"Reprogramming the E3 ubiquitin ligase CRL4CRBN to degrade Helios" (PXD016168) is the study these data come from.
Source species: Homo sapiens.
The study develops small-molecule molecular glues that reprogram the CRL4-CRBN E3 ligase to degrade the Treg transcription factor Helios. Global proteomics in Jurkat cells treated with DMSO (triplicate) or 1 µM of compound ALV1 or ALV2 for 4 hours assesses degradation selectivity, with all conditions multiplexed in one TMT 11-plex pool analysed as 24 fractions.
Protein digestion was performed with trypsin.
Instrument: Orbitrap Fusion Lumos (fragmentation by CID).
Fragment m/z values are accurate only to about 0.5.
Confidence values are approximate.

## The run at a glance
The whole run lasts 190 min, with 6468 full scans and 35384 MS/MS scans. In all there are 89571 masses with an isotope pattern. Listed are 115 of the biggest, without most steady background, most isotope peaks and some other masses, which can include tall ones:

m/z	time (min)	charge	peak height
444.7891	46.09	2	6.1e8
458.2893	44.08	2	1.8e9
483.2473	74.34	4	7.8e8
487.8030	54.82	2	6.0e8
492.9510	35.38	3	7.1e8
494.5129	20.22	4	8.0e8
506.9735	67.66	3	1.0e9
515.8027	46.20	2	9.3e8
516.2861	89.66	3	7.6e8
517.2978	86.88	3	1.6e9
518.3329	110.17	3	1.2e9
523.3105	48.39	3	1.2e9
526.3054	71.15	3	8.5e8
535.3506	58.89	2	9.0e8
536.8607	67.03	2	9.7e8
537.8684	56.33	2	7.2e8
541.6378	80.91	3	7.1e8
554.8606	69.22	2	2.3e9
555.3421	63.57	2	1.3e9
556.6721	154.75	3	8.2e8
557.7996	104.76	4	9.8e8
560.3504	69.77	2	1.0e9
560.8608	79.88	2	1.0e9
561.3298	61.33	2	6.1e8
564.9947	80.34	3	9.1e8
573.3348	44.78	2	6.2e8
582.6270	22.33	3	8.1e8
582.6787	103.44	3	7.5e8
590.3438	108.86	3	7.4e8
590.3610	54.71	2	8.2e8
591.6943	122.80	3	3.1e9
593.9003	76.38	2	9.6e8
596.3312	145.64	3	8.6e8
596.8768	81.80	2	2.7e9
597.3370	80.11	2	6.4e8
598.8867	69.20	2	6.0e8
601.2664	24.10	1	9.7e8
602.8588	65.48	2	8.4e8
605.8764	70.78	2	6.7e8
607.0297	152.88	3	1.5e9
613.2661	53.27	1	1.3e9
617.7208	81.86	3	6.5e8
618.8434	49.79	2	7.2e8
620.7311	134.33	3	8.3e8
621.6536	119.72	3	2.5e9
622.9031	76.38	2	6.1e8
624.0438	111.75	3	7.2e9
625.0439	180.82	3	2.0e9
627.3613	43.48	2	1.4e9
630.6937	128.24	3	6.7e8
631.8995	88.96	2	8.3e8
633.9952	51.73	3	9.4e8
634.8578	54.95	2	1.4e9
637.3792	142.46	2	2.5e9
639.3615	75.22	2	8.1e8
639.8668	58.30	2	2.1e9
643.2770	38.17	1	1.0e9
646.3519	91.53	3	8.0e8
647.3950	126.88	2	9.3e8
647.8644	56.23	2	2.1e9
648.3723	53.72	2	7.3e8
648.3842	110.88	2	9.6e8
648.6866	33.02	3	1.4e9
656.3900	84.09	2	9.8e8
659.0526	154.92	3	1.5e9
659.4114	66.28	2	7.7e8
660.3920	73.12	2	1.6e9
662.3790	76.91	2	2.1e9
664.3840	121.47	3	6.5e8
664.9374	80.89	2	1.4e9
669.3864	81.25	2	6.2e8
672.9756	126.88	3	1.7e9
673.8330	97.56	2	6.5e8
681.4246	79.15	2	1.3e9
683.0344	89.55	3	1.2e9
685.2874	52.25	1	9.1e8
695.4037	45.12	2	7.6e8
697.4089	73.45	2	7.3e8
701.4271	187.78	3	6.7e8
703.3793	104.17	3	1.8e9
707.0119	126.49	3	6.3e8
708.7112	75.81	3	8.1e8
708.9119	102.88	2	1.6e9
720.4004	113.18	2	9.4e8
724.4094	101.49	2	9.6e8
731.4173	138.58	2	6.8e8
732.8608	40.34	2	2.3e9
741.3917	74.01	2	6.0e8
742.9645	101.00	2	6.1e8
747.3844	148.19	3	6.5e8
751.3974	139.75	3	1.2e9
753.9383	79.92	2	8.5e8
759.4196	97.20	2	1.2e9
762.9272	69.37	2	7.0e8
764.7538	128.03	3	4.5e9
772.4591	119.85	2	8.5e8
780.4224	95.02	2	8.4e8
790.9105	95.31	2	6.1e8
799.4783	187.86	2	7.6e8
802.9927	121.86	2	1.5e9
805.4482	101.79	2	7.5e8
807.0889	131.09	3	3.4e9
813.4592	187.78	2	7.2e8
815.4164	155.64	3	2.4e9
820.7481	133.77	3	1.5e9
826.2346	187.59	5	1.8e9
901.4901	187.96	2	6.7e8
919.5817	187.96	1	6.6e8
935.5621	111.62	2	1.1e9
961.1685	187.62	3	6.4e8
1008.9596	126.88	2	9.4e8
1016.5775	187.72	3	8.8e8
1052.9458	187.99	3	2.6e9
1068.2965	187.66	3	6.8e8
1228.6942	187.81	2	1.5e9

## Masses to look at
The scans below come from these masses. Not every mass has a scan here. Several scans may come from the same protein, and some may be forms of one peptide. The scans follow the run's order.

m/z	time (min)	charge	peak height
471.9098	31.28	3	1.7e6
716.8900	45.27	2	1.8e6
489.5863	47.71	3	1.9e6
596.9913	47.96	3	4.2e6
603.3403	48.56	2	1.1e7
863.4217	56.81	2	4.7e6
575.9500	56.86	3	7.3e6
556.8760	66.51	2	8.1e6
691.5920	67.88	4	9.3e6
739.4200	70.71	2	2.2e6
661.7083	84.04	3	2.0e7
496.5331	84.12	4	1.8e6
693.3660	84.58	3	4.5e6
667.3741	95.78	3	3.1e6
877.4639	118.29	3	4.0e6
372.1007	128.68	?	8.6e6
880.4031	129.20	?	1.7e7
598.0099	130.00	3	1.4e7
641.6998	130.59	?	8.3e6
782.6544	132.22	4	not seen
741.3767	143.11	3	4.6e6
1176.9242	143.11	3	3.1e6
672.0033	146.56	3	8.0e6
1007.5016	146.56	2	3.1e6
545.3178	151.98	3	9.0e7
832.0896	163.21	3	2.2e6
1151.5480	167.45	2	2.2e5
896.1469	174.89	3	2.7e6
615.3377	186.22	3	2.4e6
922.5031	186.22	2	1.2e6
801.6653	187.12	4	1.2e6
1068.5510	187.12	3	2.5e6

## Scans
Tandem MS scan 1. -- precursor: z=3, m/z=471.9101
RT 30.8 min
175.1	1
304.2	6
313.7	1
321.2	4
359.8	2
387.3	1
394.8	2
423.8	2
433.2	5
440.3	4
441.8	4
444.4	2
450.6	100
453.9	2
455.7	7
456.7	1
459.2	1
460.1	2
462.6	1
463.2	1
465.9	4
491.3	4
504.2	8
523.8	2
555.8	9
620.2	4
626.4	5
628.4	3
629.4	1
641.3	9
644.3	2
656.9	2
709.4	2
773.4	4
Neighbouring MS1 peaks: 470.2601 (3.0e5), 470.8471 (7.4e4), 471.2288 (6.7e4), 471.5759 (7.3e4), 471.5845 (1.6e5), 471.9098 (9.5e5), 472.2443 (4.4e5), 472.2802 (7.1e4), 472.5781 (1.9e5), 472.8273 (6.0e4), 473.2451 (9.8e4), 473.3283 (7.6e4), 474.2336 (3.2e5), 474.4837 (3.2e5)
ID: (tmt)-PIWM(ox)HAEER [almost certain]
Fragment ions: 304.2 = y2, 433.2 = y3, 504.2 = y4, 641.3 = y5, 321.2 = y5²⁺, 440.3 = b2, 626.4 = b3, 773.4 = b4, 455.7 = b5²⁺, 491.3 = b6²⁺, 555.8 = b7²⁺, 620.2 = b8²⁺, 465.9 = p-H2O³⁺

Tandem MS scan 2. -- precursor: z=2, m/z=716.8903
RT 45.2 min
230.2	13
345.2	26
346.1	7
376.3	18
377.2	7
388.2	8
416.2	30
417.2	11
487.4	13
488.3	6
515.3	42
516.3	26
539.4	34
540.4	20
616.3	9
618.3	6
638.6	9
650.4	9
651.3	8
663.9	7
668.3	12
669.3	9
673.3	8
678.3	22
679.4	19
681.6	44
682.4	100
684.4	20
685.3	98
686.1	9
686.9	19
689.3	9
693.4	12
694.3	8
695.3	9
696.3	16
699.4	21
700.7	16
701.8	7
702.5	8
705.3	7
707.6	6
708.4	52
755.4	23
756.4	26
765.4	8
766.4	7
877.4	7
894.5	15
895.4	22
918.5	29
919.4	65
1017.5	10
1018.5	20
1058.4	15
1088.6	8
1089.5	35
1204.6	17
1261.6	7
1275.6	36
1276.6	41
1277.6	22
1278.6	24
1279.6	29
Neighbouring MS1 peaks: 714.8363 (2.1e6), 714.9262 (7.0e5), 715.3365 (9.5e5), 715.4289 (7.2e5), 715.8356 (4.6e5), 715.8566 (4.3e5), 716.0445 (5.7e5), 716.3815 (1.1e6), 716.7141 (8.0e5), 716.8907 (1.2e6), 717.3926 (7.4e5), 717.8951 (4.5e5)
ID: (tmt)-DAVYSEYK(tmt) [almost certain]
Fragment ions: 376.3 = y1, 539.4 = y2, 668.3 = y3, 755.4 = y4, 918.5 = y5, 1017.5 = y6, 1088.6 = y7, 345.2 = b1, 416.2 = b2, 515.3 = b3, 678.3 = b4, 765.4 = b5, 894.5 = b6, 877.4 = b6-NH3, 388.2 = a2, 487.4 = a3, 377.2 = y1 iso1, 417.2 = b2 iso1

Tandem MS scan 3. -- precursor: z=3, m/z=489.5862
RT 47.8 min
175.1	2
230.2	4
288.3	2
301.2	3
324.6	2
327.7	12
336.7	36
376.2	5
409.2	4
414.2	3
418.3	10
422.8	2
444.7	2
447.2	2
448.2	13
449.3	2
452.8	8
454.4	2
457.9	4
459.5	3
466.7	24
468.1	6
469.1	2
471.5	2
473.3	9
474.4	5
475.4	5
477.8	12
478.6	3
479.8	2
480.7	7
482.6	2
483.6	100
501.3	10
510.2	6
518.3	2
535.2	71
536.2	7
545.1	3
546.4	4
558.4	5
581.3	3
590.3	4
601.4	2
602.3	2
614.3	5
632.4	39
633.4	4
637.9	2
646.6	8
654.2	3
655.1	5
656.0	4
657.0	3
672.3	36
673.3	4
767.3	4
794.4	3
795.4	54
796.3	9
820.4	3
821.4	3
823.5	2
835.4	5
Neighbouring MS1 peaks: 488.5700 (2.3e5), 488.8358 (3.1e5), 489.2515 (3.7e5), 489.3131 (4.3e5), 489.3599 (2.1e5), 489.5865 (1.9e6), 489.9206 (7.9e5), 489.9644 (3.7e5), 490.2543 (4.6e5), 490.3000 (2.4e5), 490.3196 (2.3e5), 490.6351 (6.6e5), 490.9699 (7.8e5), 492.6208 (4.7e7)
ID: (tmt)-LASMYHSC(cam)LR [almost certain]
Fragment ions: 175.1 = y1, 448.2 = y3, 535.2 = y4, 672.3 = y5, 336.7 = y5²⁺, 835.4 = y6, 418.3 = y6²⁺, 414.2 = b2, 501.3 = b3, 632.4 = b4, 795.4 = b5, 466.7 = b6²⁺, 510.2 = b7²⁺, 590.3 = b8²⁺, 327.7 = y5-H2O²⁺, 614.3 = b4-H2O, 473.3 = a3, 449.3 = y3 iso1, 536.2 = y4 iso1, 633.4 = b4 iso1, 673.3 = y5 iso1, 796.3 = b5 iso1

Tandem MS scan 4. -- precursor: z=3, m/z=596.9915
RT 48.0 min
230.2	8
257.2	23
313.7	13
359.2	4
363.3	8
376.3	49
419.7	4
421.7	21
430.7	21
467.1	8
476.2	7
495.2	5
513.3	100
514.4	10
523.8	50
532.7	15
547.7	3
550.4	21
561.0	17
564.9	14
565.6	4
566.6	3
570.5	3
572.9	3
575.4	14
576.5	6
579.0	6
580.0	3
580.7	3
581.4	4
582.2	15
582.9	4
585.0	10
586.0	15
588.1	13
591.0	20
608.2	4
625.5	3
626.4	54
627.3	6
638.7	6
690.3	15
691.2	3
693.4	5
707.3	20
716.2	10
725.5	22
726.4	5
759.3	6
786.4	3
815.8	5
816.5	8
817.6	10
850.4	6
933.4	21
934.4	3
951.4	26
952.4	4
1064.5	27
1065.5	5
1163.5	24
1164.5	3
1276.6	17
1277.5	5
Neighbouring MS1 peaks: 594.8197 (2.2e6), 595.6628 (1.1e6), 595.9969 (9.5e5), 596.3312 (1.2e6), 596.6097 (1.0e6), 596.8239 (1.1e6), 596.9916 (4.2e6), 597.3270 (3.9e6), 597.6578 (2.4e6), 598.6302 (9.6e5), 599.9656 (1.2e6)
ID: (tmt)-ESEDC(cam)TLVLHK(tmt) [almost certain]
Fragment ions: 376.3 = y1, 513.3 = y2, 257.2 = y2²⁺, 626.4 = y3, 313.7 = y3²⁺, 725.5 = y4, 363.3 = y4²⁺, 419.7 = y5²⁺, 550.4 = y7²⁺, 716.2 = y10²⁺, 359.2 = b1, 690.3 = b4, 850.4 = b5, 951.4 = b6, 476.2 = b6²⁺, 1064.5 = b7, 532.7 = b7²⁺, 1163.5 = b8, 582.2 = b8²⁺, 1276.6 = b9, 495.2 = y2-H2O, 933.4 = b6-H2O, 467.1 = b6-H2O²⁺, 523.8 = b7-H2O²⁺, 591.0 = p-H2O³⁺, 514.4 = y2 iso1, 627.3 = y3 iso1, 691.2 = b4 iso1, 726.4 = y4 iso1, 934.4 = b6-H2O iso1, 952.4 = b6 iso1, 1065.5 = b7 iso1, 1164.5 = b8 iso1, 1277.5 = b9 iso1

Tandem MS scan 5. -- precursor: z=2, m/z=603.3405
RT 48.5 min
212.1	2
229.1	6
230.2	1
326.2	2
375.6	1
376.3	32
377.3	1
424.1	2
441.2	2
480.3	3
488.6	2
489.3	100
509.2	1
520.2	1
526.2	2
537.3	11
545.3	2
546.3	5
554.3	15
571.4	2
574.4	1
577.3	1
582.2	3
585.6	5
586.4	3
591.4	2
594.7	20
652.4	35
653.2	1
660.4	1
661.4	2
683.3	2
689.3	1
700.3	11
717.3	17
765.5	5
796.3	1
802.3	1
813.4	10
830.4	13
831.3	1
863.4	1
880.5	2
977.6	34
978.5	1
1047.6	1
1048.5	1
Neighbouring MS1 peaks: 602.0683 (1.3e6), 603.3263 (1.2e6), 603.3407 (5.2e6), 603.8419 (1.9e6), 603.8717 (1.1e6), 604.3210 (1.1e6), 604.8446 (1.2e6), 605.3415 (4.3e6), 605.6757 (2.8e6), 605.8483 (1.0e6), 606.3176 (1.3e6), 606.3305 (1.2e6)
ID: NNPDLYLK(tmt) [almost certain]
Fragment ions: 376.3 = y1, 489.3 = y2, 652.4 = y3, 765.5 = y4, 880.5 = y5, 977.6 = y6, 546.3 = y7²⁺, 229.1 = b2, 326.2 = b3, 441.2 = b4, 554.3 = b5, 717.3 = b6, 830.4 = b7, 480.3 = y6-H2O²⁺, 212.1 = b2-NH3, 424.1 = b4-NH3, 700.3 = b6-NH3, 813.4 = b7-NH3, 526.2 = a5, 537.3 = b5-NH3 or y7-H2O²⁺, 594.7 = p-H2O²⁺, 377.3 = y1 iso1, 653.2 = y3 iso1, 831.3 = b7 iso1, 978.5 = y6 iso1

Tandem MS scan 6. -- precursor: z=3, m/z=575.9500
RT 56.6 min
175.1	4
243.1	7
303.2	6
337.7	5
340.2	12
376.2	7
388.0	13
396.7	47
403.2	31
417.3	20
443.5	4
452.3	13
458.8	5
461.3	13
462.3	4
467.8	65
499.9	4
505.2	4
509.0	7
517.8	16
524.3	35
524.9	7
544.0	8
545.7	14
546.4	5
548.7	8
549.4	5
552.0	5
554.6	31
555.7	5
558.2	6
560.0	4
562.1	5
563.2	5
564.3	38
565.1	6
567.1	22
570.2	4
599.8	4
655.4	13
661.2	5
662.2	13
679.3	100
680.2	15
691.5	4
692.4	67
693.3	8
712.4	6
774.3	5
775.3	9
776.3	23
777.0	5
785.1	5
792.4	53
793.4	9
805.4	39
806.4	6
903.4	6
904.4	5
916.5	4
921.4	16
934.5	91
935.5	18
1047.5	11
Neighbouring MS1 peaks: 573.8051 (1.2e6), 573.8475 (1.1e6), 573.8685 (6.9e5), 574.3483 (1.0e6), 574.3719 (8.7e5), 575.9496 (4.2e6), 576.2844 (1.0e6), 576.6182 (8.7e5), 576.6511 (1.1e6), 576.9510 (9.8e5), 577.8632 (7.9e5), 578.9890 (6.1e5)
ID: (tmt)-TMTELEIDM(ox)NQR [almost certain]
Fragment ions: 175.1 = y1, 417.3 = y3, 564.3 = y4, 679.3 = y5, 340.2 = y5²⁺, 792.4 = y6, 396.7 = y6²⁺, 921.4 = y7, 461.3 = y7²⁺, 517.8 = y8²⁺, 563.2 = b3, 692.4 = b4, 805.4 = b5, 403.2 = b5²⁺, 934.5 = b6, 467.8 = b6²⁺, 1047.5 = b7, 524.3 = b7²⁺, 655.4 = b9²⁺, 712.4 = b10²⁺, 776.3 = b11²⁺, 661.2 = y5-H2O, 662.2 = y5-NH3, 774.3 = y6-H2O, 775.3 = y6-NH3, 903.4 = y7-H2O, 452.3 = y7-H2O²⁺, 916.5 = b6-H2O, 458.8 = b6-H2O²⁺, 565.1 = y4 iso1, 680.2 = y5 iso1, 693.3 = b4 iso1, 793.4 = y6 iso1, 806.4 = b5 iso1, 935.5 = b6 iso1

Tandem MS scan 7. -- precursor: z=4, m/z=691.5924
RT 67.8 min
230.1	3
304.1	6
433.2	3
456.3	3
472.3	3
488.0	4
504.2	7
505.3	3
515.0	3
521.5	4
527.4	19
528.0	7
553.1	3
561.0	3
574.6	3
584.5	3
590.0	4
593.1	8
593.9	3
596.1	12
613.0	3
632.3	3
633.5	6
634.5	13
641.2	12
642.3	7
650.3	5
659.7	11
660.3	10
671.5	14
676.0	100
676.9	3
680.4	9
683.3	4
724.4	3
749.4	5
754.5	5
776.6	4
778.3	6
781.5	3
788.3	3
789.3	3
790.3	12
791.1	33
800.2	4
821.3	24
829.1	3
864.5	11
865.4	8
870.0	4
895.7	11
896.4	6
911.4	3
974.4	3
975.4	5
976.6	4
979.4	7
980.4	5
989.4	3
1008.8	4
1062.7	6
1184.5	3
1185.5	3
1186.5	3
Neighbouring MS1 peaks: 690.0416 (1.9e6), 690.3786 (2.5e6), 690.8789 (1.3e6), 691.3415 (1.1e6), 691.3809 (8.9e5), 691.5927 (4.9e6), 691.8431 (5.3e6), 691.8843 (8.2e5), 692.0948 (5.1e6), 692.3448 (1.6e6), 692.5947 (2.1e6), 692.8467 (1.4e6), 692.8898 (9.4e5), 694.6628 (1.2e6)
Compared with scan 1, the neutral mass is about 1349.63 Da heavier. The peaks in common include scan 1's y2, y3, y4 and y5.
ID: (tmt)-EFGSVDDENK(tmt)PIWM(ox)HAEER [almost certain]
Fragment ions: 304.1 = y2, 433.2 = y3, 504.2 = y4, 641.2 = y5, 788.3 = y6, 974.4 = y7, 1184.5 = y9, 650.3 = b4, 749.4 = b5, 864.5 = b6, 979.4 = b7, 790.3 = b10²⁺, 895.7 = b12²⁺, 632.3 = b4-H2O, 642.3 = y5 iso1, 980.4 = b7 iso1

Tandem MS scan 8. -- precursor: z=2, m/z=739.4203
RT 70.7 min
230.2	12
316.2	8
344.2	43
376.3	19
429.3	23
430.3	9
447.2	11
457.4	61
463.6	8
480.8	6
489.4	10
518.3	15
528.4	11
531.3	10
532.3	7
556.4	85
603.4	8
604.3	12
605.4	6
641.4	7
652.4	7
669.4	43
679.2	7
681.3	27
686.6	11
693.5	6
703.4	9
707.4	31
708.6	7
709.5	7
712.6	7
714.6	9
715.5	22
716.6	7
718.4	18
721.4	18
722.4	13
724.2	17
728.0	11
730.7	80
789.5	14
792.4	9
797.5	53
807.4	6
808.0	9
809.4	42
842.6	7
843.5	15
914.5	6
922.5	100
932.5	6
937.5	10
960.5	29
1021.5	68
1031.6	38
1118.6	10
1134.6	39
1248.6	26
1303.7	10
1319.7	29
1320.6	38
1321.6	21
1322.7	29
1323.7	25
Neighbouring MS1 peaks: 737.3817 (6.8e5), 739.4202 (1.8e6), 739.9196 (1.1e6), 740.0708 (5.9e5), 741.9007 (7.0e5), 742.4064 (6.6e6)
ID: (tmt)-NLVIQYASQGR [almost certain]
Fragment ions: 447.2 = y4, 518.3 = y5, 681.3 = y6, 809.4 = y7, 922.5 = y8, 1021.5 = y9, 1134.6 = y10, 344.2 = b1, 457.4 = b2, 556.4 = b3, 669.4 = b4, 797.5 = b5, 960.5 = b6, 1031.6 = b7, 1118.6 = b8, 1303.7 = b10, 792.4 = y7-NH3, 652.4 = b4-NH3, 316.2 = a1, 429.3 = a2, 528.4 = a3, 641.4 = a4, 932.5 = a6, 730.7 = p-H2O²⁺

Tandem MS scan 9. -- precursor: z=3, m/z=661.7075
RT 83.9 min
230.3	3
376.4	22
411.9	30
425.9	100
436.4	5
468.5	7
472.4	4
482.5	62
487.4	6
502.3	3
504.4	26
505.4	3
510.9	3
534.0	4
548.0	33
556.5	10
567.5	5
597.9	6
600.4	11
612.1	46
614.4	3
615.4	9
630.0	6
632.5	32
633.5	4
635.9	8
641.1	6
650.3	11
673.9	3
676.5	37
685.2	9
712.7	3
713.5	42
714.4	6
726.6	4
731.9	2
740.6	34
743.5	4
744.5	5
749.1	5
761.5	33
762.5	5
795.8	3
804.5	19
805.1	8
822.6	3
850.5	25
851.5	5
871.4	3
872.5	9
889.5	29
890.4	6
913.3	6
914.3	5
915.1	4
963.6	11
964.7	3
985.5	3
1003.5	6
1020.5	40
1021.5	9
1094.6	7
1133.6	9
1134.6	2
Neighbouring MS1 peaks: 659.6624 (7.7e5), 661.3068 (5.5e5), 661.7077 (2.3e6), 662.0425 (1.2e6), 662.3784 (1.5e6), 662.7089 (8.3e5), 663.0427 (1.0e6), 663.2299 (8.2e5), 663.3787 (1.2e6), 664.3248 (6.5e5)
ID: (tmt)-LEQLHIMQEQQK(tmt) [almost certain]
Fragment ions: 376.4 = y1, 504.4 = y2, 632.5 = y3, 761.5 = y4, 889.5 = y5, 1020.5 = y6, 510.9 = y6²⁺, 1133.6 = y7, 567.5 = y7²⁺, 635.9 = y8²⁺, 472.4 = b2, 600.4 = b3, 713.5 = b4, 850.5 = b5, 425.9 = b5²⁺, 963.6 = b6, 482.5 = b6²⁺, 1094.6 = b7, 548.0 = b7²⁺, 612.1 = b8²⁺, 676.5 = b9²⁺, 740.6 = b10²⁺, 804.5 = b11²⁺, 487.4 = y2-NH3, 615.4 = y3-NH3, 743.5 = y4-H2O, 744.5 = y4-NH3, 872.5 = y5-NH3, 1003.5 = y6-NH3, 822.6 = a5, 505.4 = y2 iso1, 633.5 = y3 iso1, 714.4 = b4 iso1, 762.5 = y4 iso1, 851.5 = b5 iso1, 890.4 = y5 iso1, 964.7 = b6 iso1, 1021.5 = y6 iso1, 1134.6 = y7 iso1

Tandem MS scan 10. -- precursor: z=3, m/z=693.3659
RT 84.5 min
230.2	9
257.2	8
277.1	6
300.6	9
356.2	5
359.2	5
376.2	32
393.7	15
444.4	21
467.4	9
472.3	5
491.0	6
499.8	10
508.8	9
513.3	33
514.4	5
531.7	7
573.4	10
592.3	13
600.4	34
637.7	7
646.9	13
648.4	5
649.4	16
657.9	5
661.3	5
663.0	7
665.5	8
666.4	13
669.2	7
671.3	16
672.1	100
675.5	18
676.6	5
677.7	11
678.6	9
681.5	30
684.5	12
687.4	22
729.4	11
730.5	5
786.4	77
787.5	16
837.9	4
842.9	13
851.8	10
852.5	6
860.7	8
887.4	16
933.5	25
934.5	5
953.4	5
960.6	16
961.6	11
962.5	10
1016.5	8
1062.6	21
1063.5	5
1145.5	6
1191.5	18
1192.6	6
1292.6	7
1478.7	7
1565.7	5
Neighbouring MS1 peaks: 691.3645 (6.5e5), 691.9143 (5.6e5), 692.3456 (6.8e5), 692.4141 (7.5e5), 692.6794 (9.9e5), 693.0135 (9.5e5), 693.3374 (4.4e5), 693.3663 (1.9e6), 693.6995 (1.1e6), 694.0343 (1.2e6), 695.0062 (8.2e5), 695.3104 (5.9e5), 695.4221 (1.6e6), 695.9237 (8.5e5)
ID: (tmt)-ELTNVFEETGESHK(tmt) [almost certain]
Fragment ions: 376.2 = y1, 513.3 = y2, 257.2 = y2²⁺, 600.4 = y3, 300.6 = y3²⁺, 729.4 = y4, 887.4 = y6, 1016.5 = y7, 508.8 = y7²⁺, 1145.5 = y8, 860.7 = y13²⁺, 359.2 = b1, 472.3 = b2, 687.4 = b4, 933.5 = b6, 467.4 = b6²⁺, 1062.6 = b7, 531.7 = b7²⁺, 1191.5 = b8, 675.5 = b10²⁺, 1478.7 = b11, 1565.7 = b12, 499.8 = y7-H2O²⁺, 666.4 = b10-H2O²⁺, 842.9 = b13-H2O²⁺, 393.7 = y5²⁺ or b5²⁺, 444.4 = y6²⁺ or a2, 573.4 = y8²⁺ or b3, 646.9 = y9²⁺ or b9²⁺, 786.4 = y5 or b5, 851.8 = b13²⁺ or y13-H2O²⁺, 514.4 = y2 iso1, 730.5 = y4 iso1, 934.5 = b6 iso1, 1063.5 = b7 iso1, 1192.6 = b8 iso1

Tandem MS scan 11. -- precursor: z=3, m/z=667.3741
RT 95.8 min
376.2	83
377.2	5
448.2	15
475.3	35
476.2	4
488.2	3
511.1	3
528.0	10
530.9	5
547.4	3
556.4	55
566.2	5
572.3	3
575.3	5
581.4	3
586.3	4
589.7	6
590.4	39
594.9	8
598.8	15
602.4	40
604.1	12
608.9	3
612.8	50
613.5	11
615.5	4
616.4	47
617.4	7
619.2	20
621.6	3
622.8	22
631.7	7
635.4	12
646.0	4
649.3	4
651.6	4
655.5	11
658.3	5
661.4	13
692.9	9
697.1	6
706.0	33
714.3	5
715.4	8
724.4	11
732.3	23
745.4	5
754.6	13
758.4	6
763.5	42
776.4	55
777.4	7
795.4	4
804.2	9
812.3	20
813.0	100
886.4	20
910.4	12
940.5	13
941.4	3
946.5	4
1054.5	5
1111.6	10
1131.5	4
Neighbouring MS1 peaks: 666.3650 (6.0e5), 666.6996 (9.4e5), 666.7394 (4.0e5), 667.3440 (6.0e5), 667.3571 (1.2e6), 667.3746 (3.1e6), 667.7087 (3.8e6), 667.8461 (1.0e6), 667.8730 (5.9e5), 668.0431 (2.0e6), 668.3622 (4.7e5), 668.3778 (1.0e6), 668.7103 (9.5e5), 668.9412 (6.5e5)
ID: (tmt)-TN(deam)GLPVQNGIDADVK(tmt) [highly likely]
Fragment ions: 376.2 = y1, 475.3 = y2, 590.4 = y3, 661.4 = y4, 776.4 = y5, 946.5 = y7, 530.9 = y8²⁺, 594.9 = y9²⁺, 692.9 = y11²⁺, 616.4 = b4, 812.3 = b6, 940.5 = b7, 1054.5 = b8, 528.0 = b8²⁺, 1111.6 = b9, 556.4 = b9²⁺, 612.8 = b10²⁺, 706.0 = b12²⁺, 763.5 = b13²⁺, 813.0 = b14²⁺, 572.3 = y3-H2O, 635.4 = y10-H2O²⁺, 604.1 = b10-H2O²⁺, 754.6 = b13-H2O²⁺, 804.2 = b14-H2O²⁺, 377.2 = y1 iso1, 476.2 = y2 iso1, 617.4 = b4 iso1, 777.4 = y5 iso1, 941.4 = b7 iso1

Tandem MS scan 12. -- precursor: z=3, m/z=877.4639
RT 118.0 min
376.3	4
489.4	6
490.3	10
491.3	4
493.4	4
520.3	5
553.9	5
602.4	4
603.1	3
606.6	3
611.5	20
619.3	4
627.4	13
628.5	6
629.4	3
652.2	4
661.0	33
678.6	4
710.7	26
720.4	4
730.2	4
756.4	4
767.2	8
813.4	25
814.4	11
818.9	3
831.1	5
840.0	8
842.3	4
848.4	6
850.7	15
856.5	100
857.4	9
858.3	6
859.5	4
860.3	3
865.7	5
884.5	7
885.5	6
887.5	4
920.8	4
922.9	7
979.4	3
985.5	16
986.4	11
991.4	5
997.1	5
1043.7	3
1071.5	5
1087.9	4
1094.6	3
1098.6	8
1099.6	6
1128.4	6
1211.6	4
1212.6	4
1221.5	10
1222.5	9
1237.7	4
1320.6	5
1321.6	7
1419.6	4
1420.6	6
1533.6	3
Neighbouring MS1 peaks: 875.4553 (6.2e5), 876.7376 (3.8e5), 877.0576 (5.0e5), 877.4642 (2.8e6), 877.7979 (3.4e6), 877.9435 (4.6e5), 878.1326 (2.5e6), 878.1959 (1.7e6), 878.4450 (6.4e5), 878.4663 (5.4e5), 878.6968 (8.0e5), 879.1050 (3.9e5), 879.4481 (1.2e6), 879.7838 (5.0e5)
ID: (tmt)-LM(ox)ETQEEDVVLLTAGEHNK(tmt) [almost certain]
Fragment ions: 376.3 = y1, 627.4 = y3, 756.4 = y4, 813.4 = y5, 884.5 = y6, 985.5 = y7, 1098.6 = y8, 1211.6 = y9, 606.6 = y9²⁺, 619.3 = b3, 720.4 = b4, 848.4 = b5, 1221.5 = b8, 611.5 = b8²⁺, 1320.6 = b9, 661.0 = b9²⁺, 1419.6 = b10, 710.7 = b10²⁺, 767.2 = b11²⁺, 490.3 = y2 or b2, 628.5 = y3 iso1, 814.4 = y5 iso1, 986.4 = y7 iso1, 1099.6 = y8 iso1, 1212.6 = y9 iso1, 1222.5 = b8 iso1

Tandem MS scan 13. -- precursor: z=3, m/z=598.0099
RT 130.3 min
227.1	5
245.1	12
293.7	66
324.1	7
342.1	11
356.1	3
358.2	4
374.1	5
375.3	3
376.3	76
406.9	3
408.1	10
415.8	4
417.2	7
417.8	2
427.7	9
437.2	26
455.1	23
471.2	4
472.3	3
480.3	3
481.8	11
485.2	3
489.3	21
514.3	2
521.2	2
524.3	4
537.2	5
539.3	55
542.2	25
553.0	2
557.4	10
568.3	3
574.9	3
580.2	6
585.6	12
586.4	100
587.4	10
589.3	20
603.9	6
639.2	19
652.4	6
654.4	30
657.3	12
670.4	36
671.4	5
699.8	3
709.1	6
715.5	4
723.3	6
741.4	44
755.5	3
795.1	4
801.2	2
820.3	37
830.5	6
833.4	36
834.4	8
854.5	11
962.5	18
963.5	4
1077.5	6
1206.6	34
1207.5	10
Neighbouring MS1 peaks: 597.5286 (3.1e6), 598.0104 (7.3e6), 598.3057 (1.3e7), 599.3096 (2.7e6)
ID: (tmt)-VEVLYEDEPLK(tmt) [almost certain]
Fragment ions: 376.3 = y1, 489.3 = y2, 245.1 = y2²⁺, 586.4 = y3, 293.7 = y3²⁺, 715.5 = y4, 830.5 = y5, 415.8 = y5²⁺, 480.3 = y6²⁺, 557.4 = b3, 670.4 = b4, 833.4 = b5, 417.2 = b5²⁺, 962.5 = b6, 481.8 = b6²⁺, 1077.5 = b7, 1206.6 = b8, 603.9 = b8²⁺, 709.1 = b10²⁺, 568.3 = y3-H2O, 723.3 = y10-H2O²⁺, 539.3 = b7²⁺ or b3-H2O, 587.4 = y3 iso1, 671.4 = b4 iso1, 834.4 = b5 iso1, 963.5 = b6 iso1, 1207.5 = b8 iso1

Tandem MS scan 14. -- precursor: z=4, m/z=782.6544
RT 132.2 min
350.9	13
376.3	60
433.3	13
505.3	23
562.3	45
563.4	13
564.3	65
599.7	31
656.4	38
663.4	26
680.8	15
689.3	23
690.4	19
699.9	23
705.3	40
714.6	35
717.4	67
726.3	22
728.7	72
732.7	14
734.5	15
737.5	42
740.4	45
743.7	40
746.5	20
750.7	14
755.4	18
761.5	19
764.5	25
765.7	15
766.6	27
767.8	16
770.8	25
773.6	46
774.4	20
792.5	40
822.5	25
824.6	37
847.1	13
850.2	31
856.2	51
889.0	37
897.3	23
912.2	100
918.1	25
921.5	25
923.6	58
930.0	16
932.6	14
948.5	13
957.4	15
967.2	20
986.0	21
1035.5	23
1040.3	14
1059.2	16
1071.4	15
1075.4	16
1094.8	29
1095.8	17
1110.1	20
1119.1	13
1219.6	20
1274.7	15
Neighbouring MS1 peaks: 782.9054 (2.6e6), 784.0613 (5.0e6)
ID: (tmt)-DNLELPSAEHQAIESSQASVETWK(tmt) [almost certain]
Fragment ions: 376.3 = y1, 562.3 = y2, 663.4 = y3, 792.5 = y4, 897.3 = y14²⁺, 824.6 = b13²⁺, 889.0 = b14²⁺, 932.6 = b15²⁺, 1040.3 = b17²⁺, 1075.4 = b18²⁺, 1119.1 = b19²⁺, 923.6 = b15-H2O²⁺, 967.2 = b16-H2O²⁺, 1110.1 = b19-H2O²⁺, 1274.7 = b22-H2O²⁺, 563.4 = y2 iso1

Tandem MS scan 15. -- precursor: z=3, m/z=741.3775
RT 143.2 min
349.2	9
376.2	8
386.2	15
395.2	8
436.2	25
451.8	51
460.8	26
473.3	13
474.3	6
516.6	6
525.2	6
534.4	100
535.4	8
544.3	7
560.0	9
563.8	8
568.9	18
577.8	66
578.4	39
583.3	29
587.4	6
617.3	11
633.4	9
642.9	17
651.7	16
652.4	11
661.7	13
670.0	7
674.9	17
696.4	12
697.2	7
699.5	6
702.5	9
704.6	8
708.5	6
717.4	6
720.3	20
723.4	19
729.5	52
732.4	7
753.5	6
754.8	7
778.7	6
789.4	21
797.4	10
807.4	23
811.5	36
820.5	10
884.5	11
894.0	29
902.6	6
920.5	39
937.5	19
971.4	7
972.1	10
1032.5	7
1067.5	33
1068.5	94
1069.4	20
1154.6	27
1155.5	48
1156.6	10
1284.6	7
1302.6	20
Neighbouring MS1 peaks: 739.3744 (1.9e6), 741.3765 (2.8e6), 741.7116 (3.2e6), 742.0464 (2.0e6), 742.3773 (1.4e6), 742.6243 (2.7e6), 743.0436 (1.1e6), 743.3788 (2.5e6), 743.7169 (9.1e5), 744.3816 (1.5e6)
ID: (tmt)-SASSASSLFSPSSTLFSSSR [almost certain]
Fragment ions: 349.2 = y3, 436.2 = y4, 583.3 = y5, 696.4 = y6, 797.4 = y7, 884.5 = y8, 971.4 = y9, 1068.5 = y10, 1155.5 = y11, 578.4 = y11²⁺, 1302.6 = y12, 651.7 = y12²⁺, 708.5 = y13²⁺, 633.4 = b5, 720.3 = b6, 807.4 = b7, 920.5 = b8, 460.8 = b8²⁺, 1067.5 = b9, 1154.6 = b10, 577.8 = b10²⁺, 670.0 = b12²⁺, 820.5 = b15²⁺, 894.0 = b16²⁺, 937.5 = b17²⁺, 1284.6 = y12-H2O, 642.9 = y12-H2O²⁺, 699.5 = y13-H2O²⁺, 544.3 = b4-H2O, 789.4 = b7-H2O, 568.9 = b10-H2O²⁺, 617.3 = b11-H2O²⁺, 704.6 = b13-H2O²⁺, 754.8 = b14-H2O²⁺, 811.5 = b15-H2O²⁺, 972.1 = b18-H2O²⁺, 534.4 = b9²⁺ or y10²⁺, 697.2 = y6 iso1, 1069.4 = y10 iso1, 1156.6 = y11 iso1

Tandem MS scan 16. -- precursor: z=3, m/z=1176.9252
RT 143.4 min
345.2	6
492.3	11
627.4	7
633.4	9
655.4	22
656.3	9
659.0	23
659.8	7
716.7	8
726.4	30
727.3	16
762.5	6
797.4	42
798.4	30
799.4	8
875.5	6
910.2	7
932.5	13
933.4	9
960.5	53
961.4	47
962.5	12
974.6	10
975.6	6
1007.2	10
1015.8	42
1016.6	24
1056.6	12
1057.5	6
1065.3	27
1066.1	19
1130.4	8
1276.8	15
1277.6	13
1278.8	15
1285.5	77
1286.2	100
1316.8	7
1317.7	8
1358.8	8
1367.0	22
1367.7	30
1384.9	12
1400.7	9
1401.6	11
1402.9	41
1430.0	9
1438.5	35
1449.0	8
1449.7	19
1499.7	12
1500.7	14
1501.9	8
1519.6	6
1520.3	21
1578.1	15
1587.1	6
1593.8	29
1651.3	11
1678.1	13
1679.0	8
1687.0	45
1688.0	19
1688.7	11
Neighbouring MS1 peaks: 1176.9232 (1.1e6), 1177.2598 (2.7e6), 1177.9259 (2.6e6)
ID: (tmt)-DFYAAYPLTEVPNGSNEDRGEVLEQEK(tmt) [almost certain]
Fragment ions: 633.4 = y3, 762.5 = y4, 875.5 = y5, 974.6 = y6, 1316.8 = y9, 659.0 = y9²⁺, 716.7 = y10²⁺, 910.2 = y14²⁺, 1015.8 = y16²⁺, 1065.3 = y17²⁺, 1285.5 = y21²⁺, 1367.0 = y22²⁺, 1519.6 = y25²⁺, 345.2 = b1, 492.3 = b2, 655.4 = b3, 726.4 = b4, 797.4 = b5, 960.5 = b6, 1400.7 = b10, 1499.7 = b11, 1449.0 = b24²⁺, 627.4 = a3, 932.5 = a6, 656.3 = b3 iso1, 727.3 = b4 iso1, 975.6 = y6 iso1, 1500.7 = b11 iso1

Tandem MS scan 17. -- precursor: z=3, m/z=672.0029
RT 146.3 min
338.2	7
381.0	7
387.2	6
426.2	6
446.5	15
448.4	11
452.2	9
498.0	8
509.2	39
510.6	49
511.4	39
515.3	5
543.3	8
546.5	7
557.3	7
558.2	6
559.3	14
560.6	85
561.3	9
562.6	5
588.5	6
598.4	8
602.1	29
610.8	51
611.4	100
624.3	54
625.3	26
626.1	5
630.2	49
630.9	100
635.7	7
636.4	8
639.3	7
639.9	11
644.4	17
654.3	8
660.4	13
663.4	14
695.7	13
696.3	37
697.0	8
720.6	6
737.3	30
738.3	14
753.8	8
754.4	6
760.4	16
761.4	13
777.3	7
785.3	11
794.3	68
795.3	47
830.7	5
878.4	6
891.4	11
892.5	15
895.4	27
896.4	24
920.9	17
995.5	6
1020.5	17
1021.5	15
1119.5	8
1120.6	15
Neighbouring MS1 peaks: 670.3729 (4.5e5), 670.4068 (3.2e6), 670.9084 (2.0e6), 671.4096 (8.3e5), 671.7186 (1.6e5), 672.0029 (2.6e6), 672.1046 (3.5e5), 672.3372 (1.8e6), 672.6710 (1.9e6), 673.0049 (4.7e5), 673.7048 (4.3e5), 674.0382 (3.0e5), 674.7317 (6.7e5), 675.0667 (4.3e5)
ID: (tmt)-MLTNAMEVTGLDGNYR [almost certain]
Fragment ions: 338.2 = y2, 452.2 = y3, 509.2 = y4, 624.3 = y5, 737.3 = y6, 794.3 = y7, 895.4 = y8, 448.4 = y8²⁺, 498.0 = y9²⁺, 663.4 = y12²⁺, 720.6 = y13²⁺, 760.4 = b5, 891.4 = b6, 1020.5 = b7, 1119.5 = b8, 560.6 = b8²⁺, 610.8 = b9²⁺, 639.3 = b10²⁺, 696.3 = b11²⁺, 920.9 = b15²⁺, 777.3 = y7-NH3, 878.4 = y8-NH3, 654.3 = y12-H2O²⁺, 557.3 = b3-H2O, 630.2 = b10-H2O²⁺, 625.3 = y5 iso1, 738.3 = y6 iso1

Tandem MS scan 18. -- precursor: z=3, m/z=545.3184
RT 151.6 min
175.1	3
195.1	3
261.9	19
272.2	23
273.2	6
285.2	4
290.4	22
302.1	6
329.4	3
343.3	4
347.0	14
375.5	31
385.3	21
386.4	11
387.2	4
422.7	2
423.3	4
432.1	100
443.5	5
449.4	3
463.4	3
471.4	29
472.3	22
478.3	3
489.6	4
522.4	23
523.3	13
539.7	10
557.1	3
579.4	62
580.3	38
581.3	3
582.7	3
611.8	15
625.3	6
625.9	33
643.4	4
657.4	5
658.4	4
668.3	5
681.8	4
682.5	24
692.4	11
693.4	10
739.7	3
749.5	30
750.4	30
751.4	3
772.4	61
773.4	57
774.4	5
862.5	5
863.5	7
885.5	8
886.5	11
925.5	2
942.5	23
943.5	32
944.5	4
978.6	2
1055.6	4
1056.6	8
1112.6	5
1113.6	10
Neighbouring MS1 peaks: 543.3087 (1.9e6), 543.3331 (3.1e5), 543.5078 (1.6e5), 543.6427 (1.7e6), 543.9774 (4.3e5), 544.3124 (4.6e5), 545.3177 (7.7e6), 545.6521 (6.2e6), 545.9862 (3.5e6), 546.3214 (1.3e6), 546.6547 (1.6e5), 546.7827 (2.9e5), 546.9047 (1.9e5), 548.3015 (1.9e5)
ID: (tmt)-LQWDLGLGHLPR [almost certain]
Fragment ions: 175.1 = y1, 272.2 = y2, 385.3 = y3, 522.4 = y4, 261.9 = y4²⁺, 579.4 = y5, 290.4 = y5²⁺, 692.4 = y6, 347.0 = y6²⁺, 749.5 = y7, 375.5 = y7²⁺, 862.5 = y8, 432.1 = y8²⁺, 343.3 = b1, 471.4 = b2, 657.4 = b3, 772.4 = b4, 885.5 = b5, 942.5 = b6, 1055.6 = b7, 1112.6 = b8, 557.1 = b8²⁺, 625.3 = b9²⁺, 681.8 = b10²⁺, 925.5 = b6-NH3, 539.7 = p-H2O³⁺

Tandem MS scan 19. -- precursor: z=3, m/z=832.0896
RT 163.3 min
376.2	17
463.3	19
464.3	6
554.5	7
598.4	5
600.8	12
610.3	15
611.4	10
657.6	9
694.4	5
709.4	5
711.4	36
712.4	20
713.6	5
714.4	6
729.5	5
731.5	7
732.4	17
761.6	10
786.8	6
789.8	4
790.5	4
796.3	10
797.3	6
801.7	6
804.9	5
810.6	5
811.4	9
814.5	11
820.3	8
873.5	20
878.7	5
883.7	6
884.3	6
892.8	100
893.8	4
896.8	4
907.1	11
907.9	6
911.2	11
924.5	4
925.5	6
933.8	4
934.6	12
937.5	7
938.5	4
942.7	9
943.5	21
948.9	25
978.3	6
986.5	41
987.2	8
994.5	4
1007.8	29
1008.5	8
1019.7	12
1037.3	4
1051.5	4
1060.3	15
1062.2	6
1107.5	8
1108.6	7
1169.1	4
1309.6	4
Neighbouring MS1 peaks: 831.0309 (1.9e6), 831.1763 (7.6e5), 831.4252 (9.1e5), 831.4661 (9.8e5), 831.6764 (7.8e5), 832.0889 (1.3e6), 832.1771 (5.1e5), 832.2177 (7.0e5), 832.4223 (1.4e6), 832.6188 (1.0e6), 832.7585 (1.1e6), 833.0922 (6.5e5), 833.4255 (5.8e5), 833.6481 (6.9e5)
ID: (tmt)-SSGTFLS(fo)GLSDC(cam)TNVTFSK(tmt) [more likely than not] or (tmt)-S(fo)SGTFLSGLSDC(cam)TNVTFSK(tmt) [less likely] or (tmt)-SS(fo)GTFLSGLSDC(cam)TNVTFSK(tmt) [less likely]
The doubt is over which residue is modified.
Fragment ions, assuming the first: 376.2 = y1, 463.3 = y2, 610.3 = y3, 711.4 = y4, 810.6 = y5, 924.5 = y6, 709.4 = b5, 937.5 = b7, 994.5 = b8, 1107.5 = b9, 554.5 = b9²⁺, 1309.6 = b11, 892.8 = b15²⁺, 1060.3 = b18²⁺, 464.3 = y2 iso1, 712.4 = y4 iso1, 938.5 = b7 iso1, 1108.6 = b9 iso1

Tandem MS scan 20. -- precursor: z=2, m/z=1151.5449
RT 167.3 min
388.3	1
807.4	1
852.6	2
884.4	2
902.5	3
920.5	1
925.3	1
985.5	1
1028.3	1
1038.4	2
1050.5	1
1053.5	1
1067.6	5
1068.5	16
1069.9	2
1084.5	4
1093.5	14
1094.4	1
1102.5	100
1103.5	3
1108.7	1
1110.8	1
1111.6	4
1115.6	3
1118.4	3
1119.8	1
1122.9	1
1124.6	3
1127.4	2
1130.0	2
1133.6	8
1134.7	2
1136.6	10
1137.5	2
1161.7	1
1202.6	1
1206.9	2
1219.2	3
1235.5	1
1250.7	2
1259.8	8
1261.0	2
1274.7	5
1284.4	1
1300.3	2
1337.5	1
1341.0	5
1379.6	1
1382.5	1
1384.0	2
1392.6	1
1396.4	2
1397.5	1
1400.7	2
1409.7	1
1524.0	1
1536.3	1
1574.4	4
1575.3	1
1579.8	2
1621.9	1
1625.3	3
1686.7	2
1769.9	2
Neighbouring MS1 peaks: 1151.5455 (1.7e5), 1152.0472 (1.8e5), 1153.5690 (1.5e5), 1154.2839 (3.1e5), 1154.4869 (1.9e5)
Against scan 15, the neutral mass is about 79.96 Da heavier. The peaks in common include scan 15's b9, y8 and y10.
ID: (tmt)-SASSASSLFS(ph)PSSTLFSSSR [highly likely]
Fragment ions: 884.4 = y8, 1068.5 = y10, 1067.6 = b9, 902.5 = b8-H2O, 1136.6 = b10-H3PO4, 1621.9 = b15-H3PO4, 1102.5 = p-H3PO4²⁺

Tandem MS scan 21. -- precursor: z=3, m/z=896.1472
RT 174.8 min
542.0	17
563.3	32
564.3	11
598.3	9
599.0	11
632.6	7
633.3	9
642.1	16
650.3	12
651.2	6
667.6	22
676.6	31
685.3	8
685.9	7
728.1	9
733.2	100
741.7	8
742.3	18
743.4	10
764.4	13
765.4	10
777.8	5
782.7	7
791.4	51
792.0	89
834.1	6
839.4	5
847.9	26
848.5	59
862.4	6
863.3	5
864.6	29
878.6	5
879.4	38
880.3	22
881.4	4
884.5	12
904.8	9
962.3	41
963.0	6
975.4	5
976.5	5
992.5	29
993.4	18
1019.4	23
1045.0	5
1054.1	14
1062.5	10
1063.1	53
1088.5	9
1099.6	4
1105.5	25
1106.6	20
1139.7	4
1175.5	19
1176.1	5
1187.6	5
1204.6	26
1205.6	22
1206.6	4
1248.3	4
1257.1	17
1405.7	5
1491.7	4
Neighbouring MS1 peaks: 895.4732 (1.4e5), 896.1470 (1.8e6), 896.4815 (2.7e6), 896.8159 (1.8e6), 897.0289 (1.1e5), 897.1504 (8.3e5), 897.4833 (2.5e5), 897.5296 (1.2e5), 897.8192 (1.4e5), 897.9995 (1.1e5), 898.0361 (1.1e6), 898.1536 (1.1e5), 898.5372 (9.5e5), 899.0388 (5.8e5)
ID: (tmt)-DLSVVHSDLSSIVILDNSPGAYR [almost certain]
Fragment ions: 563.3 = y5, 650.3 = y6, 764.4 = y7, 879.4 = y8, 992.5 = y9, 1105.5 = y10, 1204.6 = y11, 1491.7 = y14, 542.0 = b8²⁺, 598.3 = b9²⁺, 642.1 = b10²⁺, 685.3 = b11²⁺, 742.3 = b12²⁺, 791.4 = b13²⁺, 847.9 = b14²⁺, 904.8 = b15²⁺, 962.3 = b16²⁺, 1019.4 = b17²⁺, 1139.7 = b20²⁺, 1175.5 = b21²⁺, 1257.1 = b22²⁺, 633.3 = y6-NH3, 975.4 = y9-NH3, 1088.5 = y10-NH3, 1187.6 = y11-NH3, 676.6 = b11-H2O²⁺, 1062.5 = b18²⁺ or y20-H2O²⁺, 564.3 = y5 iso1, 651.2 = y6 iso1, 880.3 = y8 iso1, 993.4 = y9 iso1, 1106.6 = y10 iso1, 1205.6 = y11 iso1

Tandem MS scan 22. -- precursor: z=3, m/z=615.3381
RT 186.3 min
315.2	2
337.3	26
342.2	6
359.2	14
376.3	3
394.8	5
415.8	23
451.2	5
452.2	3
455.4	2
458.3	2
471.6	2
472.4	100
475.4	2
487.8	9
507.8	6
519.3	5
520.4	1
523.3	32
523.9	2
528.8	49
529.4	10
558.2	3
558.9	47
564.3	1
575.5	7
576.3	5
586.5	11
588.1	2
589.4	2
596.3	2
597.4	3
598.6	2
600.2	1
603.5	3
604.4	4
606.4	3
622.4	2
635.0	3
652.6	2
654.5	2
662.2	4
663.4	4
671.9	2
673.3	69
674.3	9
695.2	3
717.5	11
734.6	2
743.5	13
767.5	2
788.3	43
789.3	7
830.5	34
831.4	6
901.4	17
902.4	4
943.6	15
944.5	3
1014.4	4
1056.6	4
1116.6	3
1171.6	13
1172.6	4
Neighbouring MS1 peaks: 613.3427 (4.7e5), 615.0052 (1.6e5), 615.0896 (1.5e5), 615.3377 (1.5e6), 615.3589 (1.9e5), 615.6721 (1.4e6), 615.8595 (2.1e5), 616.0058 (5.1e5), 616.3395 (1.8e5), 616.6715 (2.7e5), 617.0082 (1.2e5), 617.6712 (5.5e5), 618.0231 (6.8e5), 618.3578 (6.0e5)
ID: (tmt)-TLC(cam)LLILDPGC(cam)PSR [almost certain]
Fragment ions: 359.2 = y3, 519.3 = y4, 673.3 = y6, 337.3 = y6²⁺, 788.3 = y7, 394.8 = y7²⁺, 901.4 = y8, 451.2 = y8²⁺, 1014.4 = y9, 507.8 = y9²⁺, 604.4 = b3, 717.5 = b4, 830.5 = b5, 415.8 = b5²⁺, 943.6 = b6, 472.4 = b6²⁺, 1056.6 = b7, 528.8 = b7²⁺, 1171.6 = b8, 586.5 = b8²⁺, 635.0 = b9²⁺, 663.4 = b10²⁺, 743.5 = b11²⁺, 342.2 = y3-NH3, 558.2 = y5-H2O, 654.5 = b10-H2O²⁺, 520.4 = y4 iso1, 674.3 = y6 iso1, 789.3 = y7 iso1, 831.4 = b5 iso1, 902.4 = y8 iso1, 944.5 = b6 iso1, 1172.6 = b8 iso1

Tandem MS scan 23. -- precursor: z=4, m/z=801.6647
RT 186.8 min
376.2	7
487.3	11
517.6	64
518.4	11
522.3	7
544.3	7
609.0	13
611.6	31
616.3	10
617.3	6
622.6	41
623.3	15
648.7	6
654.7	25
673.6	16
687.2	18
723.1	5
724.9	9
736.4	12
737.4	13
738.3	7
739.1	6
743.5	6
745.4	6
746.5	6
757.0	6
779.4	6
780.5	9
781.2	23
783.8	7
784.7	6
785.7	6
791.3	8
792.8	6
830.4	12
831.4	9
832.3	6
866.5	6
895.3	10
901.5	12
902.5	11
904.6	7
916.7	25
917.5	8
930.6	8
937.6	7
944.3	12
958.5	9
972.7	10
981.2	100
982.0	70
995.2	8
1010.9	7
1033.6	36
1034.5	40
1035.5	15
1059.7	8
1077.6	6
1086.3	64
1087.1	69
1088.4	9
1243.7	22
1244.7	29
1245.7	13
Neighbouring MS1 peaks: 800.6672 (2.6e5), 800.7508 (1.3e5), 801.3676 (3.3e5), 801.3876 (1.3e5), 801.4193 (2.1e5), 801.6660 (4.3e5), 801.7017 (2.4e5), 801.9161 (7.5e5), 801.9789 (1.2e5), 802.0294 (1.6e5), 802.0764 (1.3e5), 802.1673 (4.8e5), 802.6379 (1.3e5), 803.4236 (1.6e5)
ID: (tmt)-GLEDGEAGEEEEK(tmt)EPLPSLDVFLSR [highly likely]
Fragment ions: 522.3 = y4, 736.4 = y6, 1033.6 = y9, 517.6 = y9²⁺, 1243.7 = y11, 622.6 = y11²⁺, 687.2 = y12²⁺, 830.4 = b6, 901.5 = b7, 958.5 = b8, 916.7 = b13²⁺, 981.2 = b14²⁺, 1086.3 = b16²⁺, 616.3 = a4

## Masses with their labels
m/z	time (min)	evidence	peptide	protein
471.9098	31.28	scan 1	(tmt)-PIWM(ox)HAEER	KLC1 (or a close relative)
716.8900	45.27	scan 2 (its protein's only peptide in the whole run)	(tmt)-DAVYSEYK(tmt)	DLG5 (rests on one peptide)
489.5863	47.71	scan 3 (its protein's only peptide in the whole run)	(tmt)-LASMYHSC(cam)LR	EDRF1 (rests on one peptide)
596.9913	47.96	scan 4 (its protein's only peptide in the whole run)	(tmt)-ESEDC(cam)TLVLHK(tmt)	IPPK (rests on one peptide)
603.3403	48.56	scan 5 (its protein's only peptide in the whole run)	NNPDLYLK(tmt)	TATDN1 (rests on one peptide)
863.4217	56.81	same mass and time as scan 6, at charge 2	(tmt)-TMTELEIDM(ox)NQR	USP5
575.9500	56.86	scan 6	(tmt)-TMTELEIDM(ox)NQR	USP5
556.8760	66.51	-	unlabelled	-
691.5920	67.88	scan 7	(tmt)-EFGSVDDENK(tmt)PIWM(ox)HAEER	KLC1
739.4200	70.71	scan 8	(tmt)-NLVIQYASQGR	KLC1 (or a close relative)
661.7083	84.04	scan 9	(tmt)-LEQLHIMQEQQK(tmt)	SCYL2
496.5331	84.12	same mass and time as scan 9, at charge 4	(tmt)-LEQLHIMQEQQK(tmt)	SCYL2
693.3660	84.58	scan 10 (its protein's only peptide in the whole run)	(tmt)-ELTNVFEETGESHK(tmt)	BDP1 (rests on one peptide)
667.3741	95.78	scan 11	(tmt)-TN(deam)GLPVQNGIDADVK(tmt)	PUM1
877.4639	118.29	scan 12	(tmt)-LM(ox)ETQEEDVVLLTAGEHNK(tmt)	DARS2
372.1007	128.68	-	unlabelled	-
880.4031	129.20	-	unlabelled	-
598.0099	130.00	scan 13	(tmt)-VEVLYEDEPLK(tmt)	PCGF2
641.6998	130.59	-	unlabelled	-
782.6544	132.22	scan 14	(tmt)-DNLELPSAEHQAIESSQASVETWK(tmt)	ESS2
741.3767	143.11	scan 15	(tmt)-SASSASSLFSPSSTLFSSSR	PUM1
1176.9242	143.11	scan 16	(tmt)-DFYAAYPLTEVPNGSNEDRGEVLEQEK(tmt)	PCGF2
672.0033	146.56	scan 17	(tmt)-MLTNAMEVTGLDGNYR	MTOR
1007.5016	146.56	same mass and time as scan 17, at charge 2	(tmt)-MLTNAMEVTGLDGNYR	MTOR
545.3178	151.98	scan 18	(tmt)-LQWDLGLGHLPR	RRP12
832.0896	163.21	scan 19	(tmt)-SSGTFLS(fo)GLSDC(cam)TNVTFSK(tmt) (site uncertain)	RRP12
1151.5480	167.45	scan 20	(tmt)-SASSASSLFS(ph)PSSTLFSSSR	PUM1
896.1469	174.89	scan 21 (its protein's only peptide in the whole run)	(tmt)-DLSVVHSDLSSIVILDNSPGAYR	CTDNEP1 (rests on one peptide)
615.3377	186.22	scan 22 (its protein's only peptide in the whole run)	(tmt)-TLC(cam)LLILDPGC(cam)PSR	ZUP1 (rests on one peptide)
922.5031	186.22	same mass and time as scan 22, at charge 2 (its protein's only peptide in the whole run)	(tmt)-TLC(cam)LLILDPGC(cam)PSR	ZUP1 (rests on one peptide)
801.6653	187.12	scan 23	(tmt)-GLEDGEAGEEEEK(tmt)EPLPSLDVFLSR	ESS2
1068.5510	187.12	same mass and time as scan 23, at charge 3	(tmt)-GLEDGEAGEEEEK(tmt)EPLPSLDVFLSR	ESS2

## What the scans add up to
- Scans 1, 7 and 8: 3 peptides of Kinesin light chain 1 (KLC1, Q07866). These scans cover residues 218-228 and 415-433 of its 573 residues. 2 of the peptides could also come from a close relative.
- Scans 11, 15 and 20: 2 peptides of Pumilio homolog 1 (PUM1, Q14671). These scans cover residues 279-293 and 797-816 of its 1186 residues.
- Scans 13 and 16: 2 peptides of Polycomb group RING finger protein 2 (PCGF2, P35227). These scans cover residues 96-122 and 193-203 of its 344 residues.
- Scans 14 and 23: 2 peptides of Splicing factor ESS-2 homolog (ESS2, Q96DF8). These scans cover residues 130-154 and 194-217 of its 476 residues.
- Scans 18 and 19: 2 peptides of RRP12-like protein (RRP12, Q5JTH9). These scans cover residues 91-109 and 404-415 of its 1297 residues.